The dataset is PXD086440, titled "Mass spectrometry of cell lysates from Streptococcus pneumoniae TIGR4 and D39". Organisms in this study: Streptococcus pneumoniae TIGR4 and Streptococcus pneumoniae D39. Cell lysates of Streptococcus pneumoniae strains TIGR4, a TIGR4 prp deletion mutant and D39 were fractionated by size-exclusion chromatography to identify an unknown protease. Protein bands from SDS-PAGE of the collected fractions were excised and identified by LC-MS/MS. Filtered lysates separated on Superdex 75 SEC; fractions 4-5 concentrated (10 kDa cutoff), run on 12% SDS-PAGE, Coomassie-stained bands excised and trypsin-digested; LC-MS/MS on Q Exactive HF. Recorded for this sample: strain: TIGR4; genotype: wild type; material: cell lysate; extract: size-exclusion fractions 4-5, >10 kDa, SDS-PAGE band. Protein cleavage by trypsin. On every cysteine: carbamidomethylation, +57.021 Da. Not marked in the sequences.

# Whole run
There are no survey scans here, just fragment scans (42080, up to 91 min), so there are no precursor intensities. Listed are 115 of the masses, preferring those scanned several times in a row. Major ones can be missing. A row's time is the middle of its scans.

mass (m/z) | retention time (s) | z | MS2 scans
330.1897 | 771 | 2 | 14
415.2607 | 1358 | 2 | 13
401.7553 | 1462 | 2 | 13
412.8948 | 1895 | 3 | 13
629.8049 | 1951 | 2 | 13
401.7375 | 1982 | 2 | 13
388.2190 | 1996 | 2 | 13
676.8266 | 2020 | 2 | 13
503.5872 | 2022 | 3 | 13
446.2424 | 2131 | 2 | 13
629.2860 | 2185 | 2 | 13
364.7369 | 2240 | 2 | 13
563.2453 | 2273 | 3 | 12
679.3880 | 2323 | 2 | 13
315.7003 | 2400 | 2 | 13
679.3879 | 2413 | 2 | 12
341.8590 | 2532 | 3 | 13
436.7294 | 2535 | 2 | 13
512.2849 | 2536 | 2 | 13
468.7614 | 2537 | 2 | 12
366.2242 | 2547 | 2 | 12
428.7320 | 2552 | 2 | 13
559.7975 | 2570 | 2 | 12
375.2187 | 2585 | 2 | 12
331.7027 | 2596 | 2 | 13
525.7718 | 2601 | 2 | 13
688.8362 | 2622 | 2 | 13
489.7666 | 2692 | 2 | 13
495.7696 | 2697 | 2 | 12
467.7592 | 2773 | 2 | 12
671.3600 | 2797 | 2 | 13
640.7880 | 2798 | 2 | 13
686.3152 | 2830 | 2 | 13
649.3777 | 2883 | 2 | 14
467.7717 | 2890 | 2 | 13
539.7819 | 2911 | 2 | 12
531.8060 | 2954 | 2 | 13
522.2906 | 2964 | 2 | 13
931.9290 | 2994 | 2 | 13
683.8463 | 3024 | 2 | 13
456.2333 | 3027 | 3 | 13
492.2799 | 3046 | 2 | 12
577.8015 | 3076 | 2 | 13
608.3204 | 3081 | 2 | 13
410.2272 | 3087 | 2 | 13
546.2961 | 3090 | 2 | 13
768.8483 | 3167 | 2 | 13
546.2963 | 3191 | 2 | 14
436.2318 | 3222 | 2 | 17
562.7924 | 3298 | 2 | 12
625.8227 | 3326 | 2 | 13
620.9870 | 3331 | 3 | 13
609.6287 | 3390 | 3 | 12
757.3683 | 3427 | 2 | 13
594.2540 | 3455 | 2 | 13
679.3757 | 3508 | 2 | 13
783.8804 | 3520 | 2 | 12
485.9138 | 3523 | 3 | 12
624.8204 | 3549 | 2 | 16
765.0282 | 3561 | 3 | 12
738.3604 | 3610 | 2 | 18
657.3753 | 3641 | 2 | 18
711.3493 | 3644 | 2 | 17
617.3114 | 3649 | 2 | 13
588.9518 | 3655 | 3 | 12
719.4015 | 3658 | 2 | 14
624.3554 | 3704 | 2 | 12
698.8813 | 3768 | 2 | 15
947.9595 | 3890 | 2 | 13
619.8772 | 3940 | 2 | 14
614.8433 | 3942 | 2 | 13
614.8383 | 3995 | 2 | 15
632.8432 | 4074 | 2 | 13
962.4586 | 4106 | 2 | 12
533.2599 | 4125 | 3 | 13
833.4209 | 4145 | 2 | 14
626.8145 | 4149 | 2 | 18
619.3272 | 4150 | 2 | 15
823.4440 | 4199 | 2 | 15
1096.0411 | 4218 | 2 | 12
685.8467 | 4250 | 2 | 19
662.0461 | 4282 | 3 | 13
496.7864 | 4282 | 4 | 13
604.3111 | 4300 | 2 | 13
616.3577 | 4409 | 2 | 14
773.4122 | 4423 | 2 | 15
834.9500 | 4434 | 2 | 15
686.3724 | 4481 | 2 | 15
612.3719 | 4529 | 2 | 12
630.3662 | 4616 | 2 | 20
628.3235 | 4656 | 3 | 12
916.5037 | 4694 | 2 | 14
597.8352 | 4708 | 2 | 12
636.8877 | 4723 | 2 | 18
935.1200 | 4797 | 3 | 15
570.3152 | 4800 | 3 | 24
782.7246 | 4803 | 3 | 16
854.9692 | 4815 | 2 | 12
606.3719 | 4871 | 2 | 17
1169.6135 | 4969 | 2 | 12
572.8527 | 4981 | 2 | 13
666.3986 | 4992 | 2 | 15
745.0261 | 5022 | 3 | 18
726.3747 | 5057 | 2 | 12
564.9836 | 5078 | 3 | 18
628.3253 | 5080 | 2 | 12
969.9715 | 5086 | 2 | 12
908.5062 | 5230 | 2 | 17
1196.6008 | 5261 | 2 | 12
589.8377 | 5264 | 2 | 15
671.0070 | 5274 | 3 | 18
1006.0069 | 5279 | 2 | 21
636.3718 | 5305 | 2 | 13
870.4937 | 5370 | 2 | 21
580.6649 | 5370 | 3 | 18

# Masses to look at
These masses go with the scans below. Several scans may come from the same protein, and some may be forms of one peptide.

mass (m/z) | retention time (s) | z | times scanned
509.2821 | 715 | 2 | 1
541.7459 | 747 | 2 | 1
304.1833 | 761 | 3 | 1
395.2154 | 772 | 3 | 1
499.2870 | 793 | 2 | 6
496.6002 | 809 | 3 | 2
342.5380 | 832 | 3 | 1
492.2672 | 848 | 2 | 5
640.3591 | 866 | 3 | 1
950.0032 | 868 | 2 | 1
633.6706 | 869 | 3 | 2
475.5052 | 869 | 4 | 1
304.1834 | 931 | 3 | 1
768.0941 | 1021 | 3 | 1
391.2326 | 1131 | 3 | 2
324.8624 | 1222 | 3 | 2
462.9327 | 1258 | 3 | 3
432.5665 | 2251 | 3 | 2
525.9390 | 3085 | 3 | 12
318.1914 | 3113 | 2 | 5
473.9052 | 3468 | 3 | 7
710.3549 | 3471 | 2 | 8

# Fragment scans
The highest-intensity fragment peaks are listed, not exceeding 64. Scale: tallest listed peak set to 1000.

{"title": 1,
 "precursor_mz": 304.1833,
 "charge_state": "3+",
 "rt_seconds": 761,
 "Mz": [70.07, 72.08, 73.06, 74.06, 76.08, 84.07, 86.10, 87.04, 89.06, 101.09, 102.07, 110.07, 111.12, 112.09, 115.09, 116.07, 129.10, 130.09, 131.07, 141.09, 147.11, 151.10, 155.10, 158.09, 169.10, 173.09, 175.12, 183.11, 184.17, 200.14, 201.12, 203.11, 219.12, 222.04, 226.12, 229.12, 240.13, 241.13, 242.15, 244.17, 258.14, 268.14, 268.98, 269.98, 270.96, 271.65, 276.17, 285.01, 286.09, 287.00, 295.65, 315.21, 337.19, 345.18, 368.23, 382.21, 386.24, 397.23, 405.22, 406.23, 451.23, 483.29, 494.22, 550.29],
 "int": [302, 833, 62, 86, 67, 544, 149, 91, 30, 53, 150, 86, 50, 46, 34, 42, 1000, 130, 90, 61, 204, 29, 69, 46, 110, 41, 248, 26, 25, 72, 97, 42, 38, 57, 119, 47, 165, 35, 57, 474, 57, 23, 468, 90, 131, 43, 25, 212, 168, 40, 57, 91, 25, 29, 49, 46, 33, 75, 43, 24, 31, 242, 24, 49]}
What it could be: {"VEAKPAAPK": "99%"}
Source protein: Translation initiation factor IF-2 (infB, Q97S57)
Fragment assignments: immonium P (70.07) | immonium V (72.08) | y1++ (74.06) | y1-H2O (129.10) | y1 (147.11) | a2 (201.12) | b2 (229.12) | PAA internal (240.13) | y5++ (242.15) | y2 (244.17) | y3 (315.21) | PAAP internal (337.19) | y4-H2O (368.23) | y4 (386.24) | y8-H2O++ (397.23) | y5 (483.29)

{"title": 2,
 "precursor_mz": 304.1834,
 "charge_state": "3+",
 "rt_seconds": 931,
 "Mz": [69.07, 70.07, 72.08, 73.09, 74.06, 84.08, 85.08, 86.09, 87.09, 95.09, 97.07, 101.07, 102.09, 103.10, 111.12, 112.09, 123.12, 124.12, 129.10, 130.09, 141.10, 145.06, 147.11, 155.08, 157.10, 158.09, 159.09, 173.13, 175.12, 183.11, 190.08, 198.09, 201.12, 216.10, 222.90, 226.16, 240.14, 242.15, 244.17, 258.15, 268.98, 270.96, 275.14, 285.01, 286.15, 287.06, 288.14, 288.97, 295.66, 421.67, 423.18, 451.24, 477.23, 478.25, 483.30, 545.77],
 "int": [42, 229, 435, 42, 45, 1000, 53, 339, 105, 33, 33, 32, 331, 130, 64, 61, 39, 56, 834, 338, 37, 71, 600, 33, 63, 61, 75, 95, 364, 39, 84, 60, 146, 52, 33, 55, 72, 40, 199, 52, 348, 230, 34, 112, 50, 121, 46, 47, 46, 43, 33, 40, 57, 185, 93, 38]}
Same precursor as scan 1, but 3 min later. Recurring here: scan 1's y1, y1++, y2, y5 and y5++.
What it could be: {"VEAKPAAPK": "75%", "something unlisted": "25%"}
Source protein: Translation initiation factor IF-2 (infB, Q97S57), if the peptide is right
Fragment assignments: immonium P (70.07) | immonium V (72.08) | immonium V isotope (73.09) | y1++ (74.06) | immonium K-NH3 (84.08) | immonium K-NH3 isotope (85.08) | y1-H2O (129.10) | y1 (147.11) | a2 (201.12) | PAA internal (240.14) | y5++ (242.15) | y2 (244.17) | y5 (483.30)

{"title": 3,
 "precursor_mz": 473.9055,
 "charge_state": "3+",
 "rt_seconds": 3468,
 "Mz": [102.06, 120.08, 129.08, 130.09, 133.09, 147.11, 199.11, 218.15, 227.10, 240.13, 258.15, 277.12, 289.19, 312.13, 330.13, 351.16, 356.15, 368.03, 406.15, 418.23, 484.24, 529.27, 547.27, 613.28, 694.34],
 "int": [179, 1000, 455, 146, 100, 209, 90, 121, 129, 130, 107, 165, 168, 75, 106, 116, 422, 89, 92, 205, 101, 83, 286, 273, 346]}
What it could be: {"KEPEEIFEEAAK": "99%"}
Source protein: Translation initiation factor IF-2 (infB, Q97S57)
Fragment assignments: immonium E (102.06) | immonium F (120.08) | y1-NH3 (130.09) | y1 (147.11) | EP-CO internal (199.11) | y2 (218.15) | EP internal (227.10) | b2-H2O (240.13) | b2 (258.15) | FE internal (277.12) | y3 (289.19) | EPE internal (356.15) | y4 (418.23) | b4 (484.24) | y5-H2O (529.27) | y5 (547.27) | b5 (613.28) | y6 (694.34)

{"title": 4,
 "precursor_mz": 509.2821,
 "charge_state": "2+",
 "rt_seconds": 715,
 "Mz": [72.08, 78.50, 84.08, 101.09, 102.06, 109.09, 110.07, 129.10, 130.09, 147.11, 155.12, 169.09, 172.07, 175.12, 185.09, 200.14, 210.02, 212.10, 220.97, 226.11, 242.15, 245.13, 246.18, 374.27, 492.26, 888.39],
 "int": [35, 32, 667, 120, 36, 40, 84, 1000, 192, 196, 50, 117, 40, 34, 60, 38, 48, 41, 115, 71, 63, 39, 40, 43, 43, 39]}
What it could be: {"KAAEEDKVK": "90%"}
Source protein: Choline binding protein A (cbpA, A0A0H2US50)
Fragment assignments: immonium V (72.08) | immonium E (102.06) | y1-H2O (129.10) | y1 (147.11) | b2 (200.14) | y2 (246.18) | y3 (374.27)

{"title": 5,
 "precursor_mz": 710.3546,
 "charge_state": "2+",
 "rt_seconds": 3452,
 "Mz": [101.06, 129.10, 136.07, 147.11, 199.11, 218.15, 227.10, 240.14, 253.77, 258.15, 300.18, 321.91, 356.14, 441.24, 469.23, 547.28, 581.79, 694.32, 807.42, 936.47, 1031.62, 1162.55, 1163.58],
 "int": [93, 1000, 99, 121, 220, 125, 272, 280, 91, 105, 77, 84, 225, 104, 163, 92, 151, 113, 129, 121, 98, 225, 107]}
The same neutral mass as scan 3, at another charge and at about the same time. The peaks in common include that scan's b2, y1, y2 and y5.
What it could be: {"KEPEEIFEEAAK": "99%"}
Source protein: Translation initiation factor IF-2 (infB, Q97S57)
Fragment assignments: y1-H2O (129.10) | y1 (147.11) | y2 (218.15) | b2-H2O (240.14) | b2 (258.15) | y5 (547.28) | y10++ (581.79) | y7 (807.42) | y8 (936.47) | y10 (1162.55)

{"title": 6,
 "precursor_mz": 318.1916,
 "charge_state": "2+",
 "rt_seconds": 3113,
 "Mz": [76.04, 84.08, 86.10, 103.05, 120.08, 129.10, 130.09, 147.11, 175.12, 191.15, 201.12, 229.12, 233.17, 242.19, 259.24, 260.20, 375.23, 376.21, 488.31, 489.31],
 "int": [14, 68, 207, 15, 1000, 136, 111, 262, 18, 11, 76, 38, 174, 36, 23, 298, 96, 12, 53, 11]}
What it could be: unassigned

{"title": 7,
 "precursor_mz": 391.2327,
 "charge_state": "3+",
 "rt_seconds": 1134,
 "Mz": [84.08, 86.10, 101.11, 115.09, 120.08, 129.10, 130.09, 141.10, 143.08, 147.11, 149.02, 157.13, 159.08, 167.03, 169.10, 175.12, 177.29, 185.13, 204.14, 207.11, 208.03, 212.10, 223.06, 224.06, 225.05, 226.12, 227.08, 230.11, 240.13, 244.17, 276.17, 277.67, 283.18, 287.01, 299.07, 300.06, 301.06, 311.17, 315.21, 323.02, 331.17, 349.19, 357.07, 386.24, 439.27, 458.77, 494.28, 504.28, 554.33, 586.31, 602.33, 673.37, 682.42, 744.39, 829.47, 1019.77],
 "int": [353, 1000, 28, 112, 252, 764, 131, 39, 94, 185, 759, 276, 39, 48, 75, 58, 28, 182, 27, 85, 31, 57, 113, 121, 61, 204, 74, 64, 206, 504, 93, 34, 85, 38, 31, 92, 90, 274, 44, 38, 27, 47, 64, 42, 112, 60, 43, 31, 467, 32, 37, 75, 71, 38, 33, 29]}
What it could be: {"IAASFKPAAAPK": "99%"}
Source protein: Translation initiation factor IF-2 (infB, Q97S57)
Fragment assignments: immonium K-NH3 (84.08) | immonium L/I (86.10) | immonium K (101.11) | immonium F (120.08) | y1-H2O (129.10) | y1 (147.11) | a2 (157.13) | b2 (185.13) | AAS-H2O internal (212.10) | AAS internal (230.11) | PAA internal (240.13) | y2 (244.17) | y6++ (277.67) | PAAA internal (311.17) | y3 (315.21) | y4 (386.24) | y9++ (458.77) | y10++ (494.28) | y6 (554.33) | y7 (682.42)

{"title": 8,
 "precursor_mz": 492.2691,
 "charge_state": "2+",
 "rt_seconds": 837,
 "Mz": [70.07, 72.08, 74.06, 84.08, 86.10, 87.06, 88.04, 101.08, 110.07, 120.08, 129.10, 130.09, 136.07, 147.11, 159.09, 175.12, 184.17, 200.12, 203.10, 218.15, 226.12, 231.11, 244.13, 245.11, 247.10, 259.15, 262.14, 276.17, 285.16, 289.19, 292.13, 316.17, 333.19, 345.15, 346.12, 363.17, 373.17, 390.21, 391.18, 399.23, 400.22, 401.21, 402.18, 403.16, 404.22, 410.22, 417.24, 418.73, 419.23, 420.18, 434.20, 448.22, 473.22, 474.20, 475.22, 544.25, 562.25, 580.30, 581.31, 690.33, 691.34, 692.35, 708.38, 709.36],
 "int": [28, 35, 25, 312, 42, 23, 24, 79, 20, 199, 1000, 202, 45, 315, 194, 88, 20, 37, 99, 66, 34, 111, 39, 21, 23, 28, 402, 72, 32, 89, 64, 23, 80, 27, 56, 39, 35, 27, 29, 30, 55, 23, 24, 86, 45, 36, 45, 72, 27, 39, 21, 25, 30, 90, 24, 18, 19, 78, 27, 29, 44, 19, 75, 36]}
What it could be: {"FKQYQAAK": "99%"}
Source protein: Translation initiation factor IF-2 (infB, Q97S57)
Fragment assignments: immonium F (120.08) | y1-H2O (129.10) | immonium Y (136.07) | y1 (147.11) | y2 (218.15) | b2-NH3 (259.15) | b2 (276.17) | y3 (289.19) | y4-H2O (399.23) | y4-NH3 (400.22) | b3 (404.22) | b7-H2O++ (410.22) | y4 (417.24) | y7++ (418.73) | QYQ internal (420.18) | YQAA internal (434.20) | y5 (580.30) | y6-NH3 (691.34) | y6 (708.38)

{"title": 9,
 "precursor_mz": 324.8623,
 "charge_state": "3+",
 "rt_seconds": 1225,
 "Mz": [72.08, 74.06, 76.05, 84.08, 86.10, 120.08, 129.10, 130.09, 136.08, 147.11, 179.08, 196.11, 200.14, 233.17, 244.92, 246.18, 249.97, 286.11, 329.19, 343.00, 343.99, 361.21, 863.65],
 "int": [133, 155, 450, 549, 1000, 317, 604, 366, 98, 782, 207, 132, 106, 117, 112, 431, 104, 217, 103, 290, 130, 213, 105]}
What it could be: {"AKELGLDVK": "98%"}
Source protein: Translation initiation factor IF-2 (infB, Q97S57)
Fragment assignments: immonium V (72.08) | y1++ (74.06) | immonium K-NH3 (84.08) | immonium L/I (86.10) | y1-H2O (129.10) | y1-NH3 (130.09) | y1 (147.11) | b2 (200.14) | y2 (246.18) | b3 (329.19) | y3 (361.21)

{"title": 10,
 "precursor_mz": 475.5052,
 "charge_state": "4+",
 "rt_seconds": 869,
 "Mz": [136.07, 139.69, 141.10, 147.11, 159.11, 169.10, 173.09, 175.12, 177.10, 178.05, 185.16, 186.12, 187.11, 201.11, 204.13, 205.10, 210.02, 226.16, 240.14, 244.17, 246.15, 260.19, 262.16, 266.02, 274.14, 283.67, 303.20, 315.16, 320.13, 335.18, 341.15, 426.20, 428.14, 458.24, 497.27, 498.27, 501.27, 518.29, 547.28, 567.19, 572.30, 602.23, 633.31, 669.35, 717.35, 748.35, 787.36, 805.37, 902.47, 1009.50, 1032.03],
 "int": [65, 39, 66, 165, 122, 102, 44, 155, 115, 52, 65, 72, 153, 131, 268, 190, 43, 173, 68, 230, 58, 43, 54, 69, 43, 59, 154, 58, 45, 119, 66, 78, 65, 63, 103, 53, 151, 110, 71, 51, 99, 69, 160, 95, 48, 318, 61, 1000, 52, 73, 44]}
What it could be: {"AEKPAPAPKPENPAEQPK": "90%"}
Source protein: Choline binding protein A (cbpA, A0A0H2US50)
Fragment assignments: y1 (147.11) | a2 (173.09) | y2-H2O (226.16) | b5-H2O++ (240.14) | y2 (244.17) | y6++ (335.18) | b5 (497.27) | y4 (501.27) | y5 (572.30) | y6 (669.35) | y9 (1009.50)

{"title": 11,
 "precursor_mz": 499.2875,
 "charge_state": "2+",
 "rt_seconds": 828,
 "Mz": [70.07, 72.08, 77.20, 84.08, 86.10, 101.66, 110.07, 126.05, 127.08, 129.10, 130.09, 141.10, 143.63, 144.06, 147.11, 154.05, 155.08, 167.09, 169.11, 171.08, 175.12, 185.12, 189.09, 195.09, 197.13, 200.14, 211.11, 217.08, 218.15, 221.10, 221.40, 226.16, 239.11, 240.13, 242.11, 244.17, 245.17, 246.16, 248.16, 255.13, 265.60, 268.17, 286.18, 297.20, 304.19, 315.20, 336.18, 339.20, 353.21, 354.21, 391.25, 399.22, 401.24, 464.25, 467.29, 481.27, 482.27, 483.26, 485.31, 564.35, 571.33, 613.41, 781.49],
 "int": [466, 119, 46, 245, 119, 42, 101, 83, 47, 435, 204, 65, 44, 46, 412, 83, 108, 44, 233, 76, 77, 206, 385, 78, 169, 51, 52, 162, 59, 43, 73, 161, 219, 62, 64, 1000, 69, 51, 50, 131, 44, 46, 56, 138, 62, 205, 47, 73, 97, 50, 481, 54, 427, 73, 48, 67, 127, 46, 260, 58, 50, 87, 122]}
What it could be: {"SEPAKPAVAK": "99%"}
Source protein: Translation initiation factor IF-2 (infB, Q97S57)
Fragment assignments: immonium P (70.07) | immonium V (72.08) | immonium K-NH3 (84.08) | y1-H2O (129.10) | y1-NH3 (130.09) | y1 (147.11) | a2 (189.09) | y2-H2O (200.14) | b2 (217.08) | y2 (218.15) | PAV internal (268.17) | PAK internal (297.20) | PAVA internal (339.20) | y8++ (391.25) | y5 (485.31) | PAKPAV internal (564.35) | y6 (613.41)

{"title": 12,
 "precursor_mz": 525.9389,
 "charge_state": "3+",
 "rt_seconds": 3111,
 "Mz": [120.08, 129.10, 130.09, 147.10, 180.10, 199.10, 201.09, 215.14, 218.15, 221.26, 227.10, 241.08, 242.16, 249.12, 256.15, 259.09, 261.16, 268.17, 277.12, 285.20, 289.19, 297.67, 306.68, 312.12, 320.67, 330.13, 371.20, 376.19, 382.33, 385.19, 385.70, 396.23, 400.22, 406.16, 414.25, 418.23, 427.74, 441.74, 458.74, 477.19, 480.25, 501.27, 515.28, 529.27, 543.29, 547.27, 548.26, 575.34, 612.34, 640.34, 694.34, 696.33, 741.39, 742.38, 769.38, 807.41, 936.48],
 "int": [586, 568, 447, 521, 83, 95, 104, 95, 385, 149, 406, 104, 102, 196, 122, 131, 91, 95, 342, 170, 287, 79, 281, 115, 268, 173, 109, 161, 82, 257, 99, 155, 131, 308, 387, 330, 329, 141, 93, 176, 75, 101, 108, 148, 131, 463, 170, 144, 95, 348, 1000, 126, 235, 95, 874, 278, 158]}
Compared with scan 3, the neutral mass is about 156.10 Da heavier. The peaks in common include scan 3's y2, y3, y4, y5 and y6. Moved by the same mass: that scan's b2 to 414.25 (b3 here), b4 to 640.34 (b5 here), b5 to 769.38 (b6 here).
What it could be: {"RKEPEEIFEEAAK": "99%"}
Source protein: Translation initiation factor IF-2 (infB, Q97S57)
Fragment assignments: immonium F (120.08) | y1-H2O (129.10) | EA internal (201.09) | y2 (218.15) | EP internal (227.10) | FE-CO internal (249.12) | b4++ (256.15) | IF internal (261.16) | b2-NH3 (268.17) | FE internal (277.12) | b2 (285.20) | y3 (289.19) | EEA-H2O internal (312.12) | b5++ (320.67) | EEA internal (330.13) | b6-H2O++ (376.19) | b6++ (385.19) | b3-H2O (396.23) | y4-H2O (400.22) | FEE internal (406.16) | b3 (414.25) | y4 (418.23) | b7++ (441.74) | y5-H2O (529.27) | y5 (547.27) | a5 (612.34) | b5 (640.34) | y6 (694.34) | a6 (741.39) | b6 (769.38) | y7 (807.41) | y8 (936.48)

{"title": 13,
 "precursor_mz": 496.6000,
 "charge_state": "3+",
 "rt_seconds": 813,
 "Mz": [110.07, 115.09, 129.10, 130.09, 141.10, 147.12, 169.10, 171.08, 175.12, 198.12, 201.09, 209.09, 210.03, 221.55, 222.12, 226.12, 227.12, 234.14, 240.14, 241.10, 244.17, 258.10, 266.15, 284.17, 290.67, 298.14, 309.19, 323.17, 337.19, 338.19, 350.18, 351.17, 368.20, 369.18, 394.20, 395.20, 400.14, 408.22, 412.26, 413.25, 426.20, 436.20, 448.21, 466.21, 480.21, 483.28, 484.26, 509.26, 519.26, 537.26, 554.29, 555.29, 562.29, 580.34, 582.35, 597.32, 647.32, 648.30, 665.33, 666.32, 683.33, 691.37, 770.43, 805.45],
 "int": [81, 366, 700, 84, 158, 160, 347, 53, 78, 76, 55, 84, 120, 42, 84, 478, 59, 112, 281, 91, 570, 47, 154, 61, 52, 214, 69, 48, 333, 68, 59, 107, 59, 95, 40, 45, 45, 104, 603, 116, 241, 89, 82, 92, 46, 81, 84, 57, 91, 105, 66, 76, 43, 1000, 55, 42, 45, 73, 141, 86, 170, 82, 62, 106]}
What it could be: {"EKPAEQPQPAPAPK": "90%"}
Source protein: Choline binding protein A (cbpA, A0A0H2US50)
Fragment assignments: y1-NH3 (130.09) | b3-H2O++ (169.10) | b2-H2O (240.14) | y2 (244.17) | y6++ (290.67) | PAE internal (298.14) | PQP internal (323.17) | b3-H2O (337.19) | PQPA internal (394.20) | b4-H2O (408.22) | y4 (412.26) | PAEQ internal (426.20) | y5 (483.28) | b5-H2O (537.26) | PQPAPA internal (562.29) | y6 (580.34) | b6-H2O (665.33) | b6-NH3 (666.32) | b6 (683.33) | y7-NH3 (691.37) | y8 (805.45)

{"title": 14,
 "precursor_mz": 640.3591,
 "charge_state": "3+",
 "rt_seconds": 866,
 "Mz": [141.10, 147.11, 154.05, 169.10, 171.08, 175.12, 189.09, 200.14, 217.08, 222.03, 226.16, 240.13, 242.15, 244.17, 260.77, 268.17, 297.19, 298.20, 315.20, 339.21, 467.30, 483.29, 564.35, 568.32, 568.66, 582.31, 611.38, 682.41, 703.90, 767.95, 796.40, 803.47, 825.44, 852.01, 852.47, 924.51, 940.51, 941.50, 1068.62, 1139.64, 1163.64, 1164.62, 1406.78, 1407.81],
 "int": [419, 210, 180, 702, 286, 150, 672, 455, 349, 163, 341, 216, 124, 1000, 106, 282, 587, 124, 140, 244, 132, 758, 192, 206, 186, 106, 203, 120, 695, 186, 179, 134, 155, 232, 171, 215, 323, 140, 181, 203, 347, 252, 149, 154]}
Relative to scan 11, this peptide measures about 921.50 Da heavier. The peaks in common include scan 11's b2 and y1. Moved by the same mass, divided by the ion's charge: that scan's y2 to 1139.64 (y11 here), y5 to 1406.78 (y14 here), y8++ to 852.01 (y17++ here).
What it could be: {"SEPAKPAVAKEEAKPAAPK": "99%"}
Source protein: Translation initiation factor IF-2 (infB, Q97S57)
Fragment assignments: PA-CO internal (141.10) | y1 (147.11) | PA internal (169.10) | a2 (189.09) | AK internal (200.14) | b2 (217.08) | y2-H2O (226.16) | PAA internal (240.13) | y5++ (242.15) | y2 (244.17) | PAV internal (268.17) | y3-H2O (297.19) | y3 (315.20) | PAVAK internal (467.30) | y5 (483.29) | PAKPAV internal (564.35) | y6 (611.38) | y14++ (703.90) | y15++ (767.95) | y16++ (803.47) | y17++ (852.01) | y9 (940.51) | y10 (1068.62) | y11 (1139.64) | y14 (1406.78)

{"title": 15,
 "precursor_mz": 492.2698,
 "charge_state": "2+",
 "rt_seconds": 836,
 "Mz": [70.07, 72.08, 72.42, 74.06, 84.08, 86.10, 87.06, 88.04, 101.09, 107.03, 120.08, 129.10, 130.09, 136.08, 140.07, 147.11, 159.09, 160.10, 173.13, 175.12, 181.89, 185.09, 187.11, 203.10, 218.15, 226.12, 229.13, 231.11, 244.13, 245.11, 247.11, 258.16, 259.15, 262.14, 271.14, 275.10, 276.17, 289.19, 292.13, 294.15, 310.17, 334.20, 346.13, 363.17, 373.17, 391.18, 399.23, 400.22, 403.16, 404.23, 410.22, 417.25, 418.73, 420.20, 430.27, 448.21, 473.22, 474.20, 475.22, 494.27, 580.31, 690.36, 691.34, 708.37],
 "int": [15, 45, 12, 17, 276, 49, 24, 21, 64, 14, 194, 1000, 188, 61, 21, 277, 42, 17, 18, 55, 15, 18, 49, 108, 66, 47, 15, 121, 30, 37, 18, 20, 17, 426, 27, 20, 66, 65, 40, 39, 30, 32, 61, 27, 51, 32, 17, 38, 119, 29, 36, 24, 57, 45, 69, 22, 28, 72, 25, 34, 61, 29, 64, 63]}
The same precursor as scan 8 and at about the same time. Shared peaks include scan 8's b3, y1, y2, y3, y4, y5, y6 and y7++.
What it could be: {"FKQYQAAK": "99%"}
Source protein: Translation initiation factor IF-2 (infB, Q97S57)
Fragment assignments: immonium F (120.08) | y1-H2O (129.10) | immonium Y (136.08) | y1 (147.11) | y2 (218.15) | b2-H2O (258.16) | b2-NH3 (259.15) | QAA internal (271.14) | b2 (276.17) | y3 (289.19) | YQA internal (363.17) | y4-NH3 (400.22) | b3 (404.23) | y7-NH3++ (410.22) | y4 (417.25) | y7++ (418.73) | y5 (580.31) | y6-NH3 (691.34) | y6 (708.37)

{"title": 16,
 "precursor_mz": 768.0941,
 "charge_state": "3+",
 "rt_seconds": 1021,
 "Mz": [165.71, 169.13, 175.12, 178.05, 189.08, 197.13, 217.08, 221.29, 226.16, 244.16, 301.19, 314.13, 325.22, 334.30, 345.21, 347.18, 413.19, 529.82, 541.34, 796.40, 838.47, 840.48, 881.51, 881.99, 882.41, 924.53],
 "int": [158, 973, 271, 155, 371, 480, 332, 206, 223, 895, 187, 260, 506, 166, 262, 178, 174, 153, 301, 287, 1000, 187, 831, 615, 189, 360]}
What it could be: {"SEPVKPAVAKEEAKPAEPVTPK": "90%"}
Source protein: Translation initiation factor IF-2 (infB, Q97S57)
Fragment assignments: a2 (189.08) | b2 (217.08) | y2-H2O (226.16) | y2 (244.16) | b3 (314.13) | PVK internal (325.22) | y3 (345.21) | y5 (541.34) | y8 (838.47)

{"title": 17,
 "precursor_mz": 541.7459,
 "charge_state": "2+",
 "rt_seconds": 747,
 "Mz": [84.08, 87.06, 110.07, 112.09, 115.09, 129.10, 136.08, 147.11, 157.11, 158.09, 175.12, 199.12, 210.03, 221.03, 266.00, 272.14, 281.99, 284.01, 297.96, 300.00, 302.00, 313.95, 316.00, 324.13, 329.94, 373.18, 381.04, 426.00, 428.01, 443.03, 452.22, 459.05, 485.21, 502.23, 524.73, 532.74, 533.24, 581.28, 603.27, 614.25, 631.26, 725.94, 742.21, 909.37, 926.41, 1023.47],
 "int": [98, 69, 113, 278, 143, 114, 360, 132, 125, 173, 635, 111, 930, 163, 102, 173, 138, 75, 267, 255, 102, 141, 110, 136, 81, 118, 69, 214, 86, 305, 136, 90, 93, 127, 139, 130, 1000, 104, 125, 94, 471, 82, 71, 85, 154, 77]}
What it could be: {"RSEEEYNR": "98%"}
Source protein: Choline binding protein A (cbpA, A0A0H2US50)
Fragment assignments: immonium N (87.06) | immonium R-NH3 (112.09) | immonium Y (136.08) | y1-H2O (157.11) | y1-NH3 (158.09) | y1 (175.12) | y2-NH3 (272.14) | b3 (373.18) | y3 (452.22) | b4 (502.23) | precursor-H2O++ (532.74) | precursor-NH3++ (533.24) | a5 (603.27) | b5-NH3 (614.25) | b5 (631.26)

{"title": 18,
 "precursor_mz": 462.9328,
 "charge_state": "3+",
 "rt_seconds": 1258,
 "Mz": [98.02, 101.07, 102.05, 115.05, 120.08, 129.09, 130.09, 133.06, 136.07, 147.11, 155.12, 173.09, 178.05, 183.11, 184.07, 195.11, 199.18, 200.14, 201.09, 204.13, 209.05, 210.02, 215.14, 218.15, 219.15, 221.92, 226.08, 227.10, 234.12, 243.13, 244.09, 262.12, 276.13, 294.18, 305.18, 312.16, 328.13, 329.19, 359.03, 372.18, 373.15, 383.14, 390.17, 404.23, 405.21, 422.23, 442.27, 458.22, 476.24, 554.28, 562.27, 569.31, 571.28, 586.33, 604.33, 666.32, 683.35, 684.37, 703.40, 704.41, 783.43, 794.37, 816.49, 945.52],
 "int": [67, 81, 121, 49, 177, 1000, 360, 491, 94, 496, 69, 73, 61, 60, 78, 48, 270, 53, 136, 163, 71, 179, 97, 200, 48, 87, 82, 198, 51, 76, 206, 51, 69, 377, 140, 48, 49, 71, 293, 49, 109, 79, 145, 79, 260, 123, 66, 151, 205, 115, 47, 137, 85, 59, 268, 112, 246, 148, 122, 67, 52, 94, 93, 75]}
What it could be: {"KAELELVKEEAK": "99%"}
Source protein: Choline binding protein A (cbpA, A0A0H2US50)
Fragment assignments: immonium E (102.05) | y1-NH3 (130.09) | y1 (147.11) | b2-NH3 (183.11) | b2 (200.14) | y2 (218.15) | b3-NH3 (312.16) | b3 (329.19) | ELE internal (372.18) | b4 (442.27) | y4-H2O (458.22) | y4 (476.24) | b5-NH3 (554.28) | y5-H2O (586.33) | y5 (604.33) | y6 (703.40) | y7 (816.49) | y8 (945.52)

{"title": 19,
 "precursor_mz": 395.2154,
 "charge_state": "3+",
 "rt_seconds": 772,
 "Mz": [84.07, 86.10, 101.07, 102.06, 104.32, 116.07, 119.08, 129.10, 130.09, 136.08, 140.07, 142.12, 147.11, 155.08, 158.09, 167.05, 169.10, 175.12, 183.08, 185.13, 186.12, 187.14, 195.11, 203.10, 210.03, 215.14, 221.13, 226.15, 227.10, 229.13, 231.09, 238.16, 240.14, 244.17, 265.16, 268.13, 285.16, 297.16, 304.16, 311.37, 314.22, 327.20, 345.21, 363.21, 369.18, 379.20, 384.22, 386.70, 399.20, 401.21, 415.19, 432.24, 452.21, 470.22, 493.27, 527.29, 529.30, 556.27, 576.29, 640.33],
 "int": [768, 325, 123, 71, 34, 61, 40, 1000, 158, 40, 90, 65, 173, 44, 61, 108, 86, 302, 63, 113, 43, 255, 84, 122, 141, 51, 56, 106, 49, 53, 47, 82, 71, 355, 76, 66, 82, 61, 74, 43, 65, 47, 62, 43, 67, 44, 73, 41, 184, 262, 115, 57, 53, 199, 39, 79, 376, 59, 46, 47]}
What it could be: {"TEKPAQPSTPK": "99%"}
Source protein: Choline binding protein A (cbpA, A0A0H2US50)
Fragment assignments: immonium Q (101.07) | immonium E (102.06) | y1-H2O (129.10) | y1 (147.11) | a2 (203.10) | y2-H2O (226.15) | b2 (231.09) | y2 (244.17) | y5++ (265.16) | y3-H2O (327.20) | y3 (345.21) | y4 (432.24) | b5 (527.29) | y5 (529.30) | y6-NH3 (640.33)

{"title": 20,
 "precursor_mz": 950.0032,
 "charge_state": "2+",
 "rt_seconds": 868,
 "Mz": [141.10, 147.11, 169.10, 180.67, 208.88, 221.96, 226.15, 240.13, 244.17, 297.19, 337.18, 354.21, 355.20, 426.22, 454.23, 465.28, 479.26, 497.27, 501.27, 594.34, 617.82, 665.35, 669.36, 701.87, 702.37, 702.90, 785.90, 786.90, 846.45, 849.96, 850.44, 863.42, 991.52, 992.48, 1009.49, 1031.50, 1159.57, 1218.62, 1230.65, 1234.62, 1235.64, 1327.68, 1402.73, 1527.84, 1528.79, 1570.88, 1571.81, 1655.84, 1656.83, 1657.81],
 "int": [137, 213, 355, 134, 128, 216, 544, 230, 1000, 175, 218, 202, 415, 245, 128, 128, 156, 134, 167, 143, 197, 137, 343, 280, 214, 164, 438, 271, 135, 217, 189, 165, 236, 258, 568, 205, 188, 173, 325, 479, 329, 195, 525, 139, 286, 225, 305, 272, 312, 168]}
The same neutral mass as scan 10, at another charge and at about the same time. Shared peaks include scan 10's b5, y1, y2, y4, y6 and y9.
What it could be: {"AEKPAPAPKPENPAEQPK": "99%"}
Source protein: Choline binding protein A (cbpA, A0A0H2US50)
Fragment assignments: PA-CO internal (141.10) | y1 (147.11) | PA internal (169.10) | y2-H2O (226.15) | APA internal (240.13) | y2 (244.17) | KPA internal (297.19) | PAPA internal (337.18) | y3-H2O (354.21) | y3-NH3 (355.20) | b5-H2O (479.26) | b5 (497.27) | y4 (501.27) | y11++ (617.82) | b7 (665.35) | y6 (669.36) | y13++ (701.87) | y15++ (785.90) | y16++ (849.96) | y9-NH3 (992.48) | y9 (1009.49) | b12 (1230.65) | y11 (1234.62) | b13 (1327.68) | y13 (1402.73) | b16 (1655.84) | b16 isotope (1656.83)

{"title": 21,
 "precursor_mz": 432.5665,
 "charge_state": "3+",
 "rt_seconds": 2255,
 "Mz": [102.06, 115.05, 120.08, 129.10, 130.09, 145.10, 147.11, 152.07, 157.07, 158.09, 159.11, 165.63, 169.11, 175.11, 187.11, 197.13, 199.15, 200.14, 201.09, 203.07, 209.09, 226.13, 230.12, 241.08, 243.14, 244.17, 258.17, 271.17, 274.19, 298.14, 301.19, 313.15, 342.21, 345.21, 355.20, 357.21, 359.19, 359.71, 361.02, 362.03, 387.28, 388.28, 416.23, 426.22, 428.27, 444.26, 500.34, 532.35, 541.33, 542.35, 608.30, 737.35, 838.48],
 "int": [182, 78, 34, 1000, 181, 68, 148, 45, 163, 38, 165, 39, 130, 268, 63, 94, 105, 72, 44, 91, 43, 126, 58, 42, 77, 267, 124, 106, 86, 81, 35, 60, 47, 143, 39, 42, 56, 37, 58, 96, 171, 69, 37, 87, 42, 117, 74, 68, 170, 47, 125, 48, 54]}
Compared with scan 16, the neutral mass is about 1006.58 Da lighter. Recurring here: that scan's y2, y3, y5 and y8.
What it could be: {"EEAKPAEPVTPK": "90%"}
Source protein: Translation initiation factor IF-2 (infB, Q97S57)
Fragment assignments: a1 (102.06) | y1-H2O (129.10) | y1 (147.11) | b2-H2O (241.08) | y2 (244.17) | y5++ (271.17) | PAE internal (298.14) | y3 (345.21) | y5 (541.33) | b6-H2O (608.30) | b7-H2O (737.35) | y8 (838.48)

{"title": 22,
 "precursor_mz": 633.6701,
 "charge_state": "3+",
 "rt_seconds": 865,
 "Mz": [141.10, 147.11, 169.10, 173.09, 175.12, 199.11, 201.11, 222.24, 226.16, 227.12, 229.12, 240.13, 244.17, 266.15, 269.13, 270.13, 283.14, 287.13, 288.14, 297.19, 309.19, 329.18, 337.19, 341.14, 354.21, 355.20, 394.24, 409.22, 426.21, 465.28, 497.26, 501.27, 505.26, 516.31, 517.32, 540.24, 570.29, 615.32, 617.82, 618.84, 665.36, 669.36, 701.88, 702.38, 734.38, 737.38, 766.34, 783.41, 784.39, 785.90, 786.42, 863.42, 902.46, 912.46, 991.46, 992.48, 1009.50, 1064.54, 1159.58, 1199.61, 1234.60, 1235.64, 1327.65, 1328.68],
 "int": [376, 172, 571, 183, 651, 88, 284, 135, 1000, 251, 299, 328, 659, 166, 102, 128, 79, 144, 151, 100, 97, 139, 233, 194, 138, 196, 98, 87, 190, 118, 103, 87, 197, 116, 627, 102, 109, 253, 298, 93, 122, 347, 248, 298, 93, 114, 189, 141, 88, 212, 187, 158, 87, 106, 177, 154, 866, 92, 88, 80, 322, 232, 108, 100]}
Same neutral mass as scan 10, in a different charge state and at about the same time. The peaks in common include that scan's b5, y1, y2, y4, y6 and y9.
What it could be: {"AEKPAPAPKPENPAEQPK": "99%"}
Source protein: Choline binding protein A (cbpA, A0A0H2US50)
Fragment assignments: y1 (147.11) | a2 (173.09) | y2-H2O (226.16) | b5-H2O++ (240.13) | y2 (244.17) | PAP internal (266.15) | KPA internal (297.19) | b3 (329.18) | PAPA internal (337.19) | PEN internal (341.14) | y3-H2O (354.21) | y3-NH3 (355.20) | KPAP internal (394.24) | b5 (497.26) | y4 (501.27) | y9++ (505.26) | y11++ (617.82) | b7 (665.36) | y6 (669.36) | y13++ (701.88) | y13++ isotope (702.38) | y14++ (737.38) | y7 (783.41) | y15++ (785.90) | y8 (912.46) | y9-NH3 (992.48) | y9 (1009.50)

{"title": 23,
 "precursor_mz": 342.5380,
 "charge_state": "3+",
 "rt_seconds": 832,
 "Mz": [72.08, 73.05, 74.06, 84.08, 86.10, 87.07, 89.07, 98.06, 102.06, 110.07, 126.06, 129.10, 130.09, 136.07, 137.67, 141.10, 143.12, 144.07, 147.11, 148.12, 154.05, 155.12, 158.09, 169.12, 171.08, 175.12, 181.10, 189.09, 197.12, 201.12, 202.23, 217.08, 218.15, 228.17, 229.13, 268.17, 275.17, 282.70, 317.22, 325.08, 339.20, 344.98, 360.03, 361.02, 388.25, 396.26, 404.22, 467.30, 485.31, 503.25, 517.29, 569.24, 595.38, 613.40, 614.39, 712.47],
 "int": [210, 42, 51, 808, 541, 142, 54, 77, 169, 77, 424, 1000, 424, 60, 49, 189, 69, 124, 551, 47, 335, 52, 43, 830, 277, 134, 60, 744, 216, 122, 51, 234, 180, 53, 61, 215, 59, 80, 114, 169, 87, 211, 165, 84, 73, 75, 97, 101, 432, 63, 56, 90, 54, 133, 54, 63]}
What it could be: {"SEPVKPAVAK": "99%"}
Source protein: Translation initiation factor IF-2 (infB, Q97S57)
Fragment assignments: immonium V (72.08) | y1++ (74.06) | immonium E (102.06) | y1-H2O (129.10) | y1 (147.11) | y1 isotope (148.12) | a2 (189.09) | y2-NH3 (201.12) | b2 (217.08) | y2 (218.15) | y3 (317.22) | PAVA internal (339.20) | y4 (388.25) | VKPA internal (396.26) | y5 (485.31) | y6 (613.40) | y7 (712.47)

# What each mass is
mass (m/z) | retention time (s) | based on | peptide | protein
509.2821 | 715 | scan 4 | KAAEEDKVK | cbpA
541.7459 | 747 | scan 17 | RSEEEYNR | cbpA
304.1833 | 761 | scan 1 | VEAKPAAPK | infB
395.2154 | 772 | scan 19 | TEKPAQPSTPK | cbpA
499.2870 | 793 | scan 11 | SEPAKPAVAK | infB
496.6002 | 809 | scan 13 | EKPAEQPQPAPAPK | cbpA
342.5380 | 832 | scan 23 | SEPVKPAVAK | infB
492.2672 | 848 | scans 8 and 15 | FKQYQAAK | infB
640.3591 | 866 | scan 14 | SEPAKPAVAKEEAKPAAPK | infB
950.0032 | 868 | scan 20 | AEKPAPAPKPENPAEQPK | cbpA
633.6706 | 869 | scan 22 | AEKPAPAPKPENPAEQPK | cbpA
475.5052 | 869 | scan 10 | AEKPAPAPKPENPAEQPK | cbpA
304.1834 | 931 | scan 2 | VEAKPAAPK (uncertain) | infB, if the peptide is right
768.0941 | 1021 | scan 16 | SEPVKPAVAKEEAKPAEPVTPK | infB
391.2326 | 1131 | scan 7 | IAASFKPAAAPK | infB
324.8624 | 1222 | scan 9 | AKELGLDVK | infB
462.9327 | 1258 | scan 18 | KAELELVKEEAK | cbpA
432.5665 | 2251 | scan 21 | EEAKPAEPVTPK | infB
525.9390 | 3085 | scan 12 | RKEPEEIFEEAAK | infB
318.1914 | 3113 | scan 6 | not assigned | -
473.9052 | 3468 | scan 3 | KEPEEIFEEAAK | infB
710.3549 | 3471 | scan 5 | KEPEEIFEEAAK | infB

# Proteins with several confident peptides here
- Scans 1, 3, 5, 7, 8, 9, 11, 12, 14, 15, 16, 21 and 23: 11 peptides of Translation initiation factor IF-2 (infB, Q97S57). These scans cover residues 24-32, 46-66, 76-94, 104-125, 247-254 and 263-275 of its 958 residues. Scan 2 may belong here too.
- Scans 4, 10, 13, 17, 18, 19, 20 and 22: 6 peptides of Choline binding protein A (cbpA, A0A0H2US50). These scans cover residues 379-390, 432-472, 488-495 and 504-514 of its 693 residues.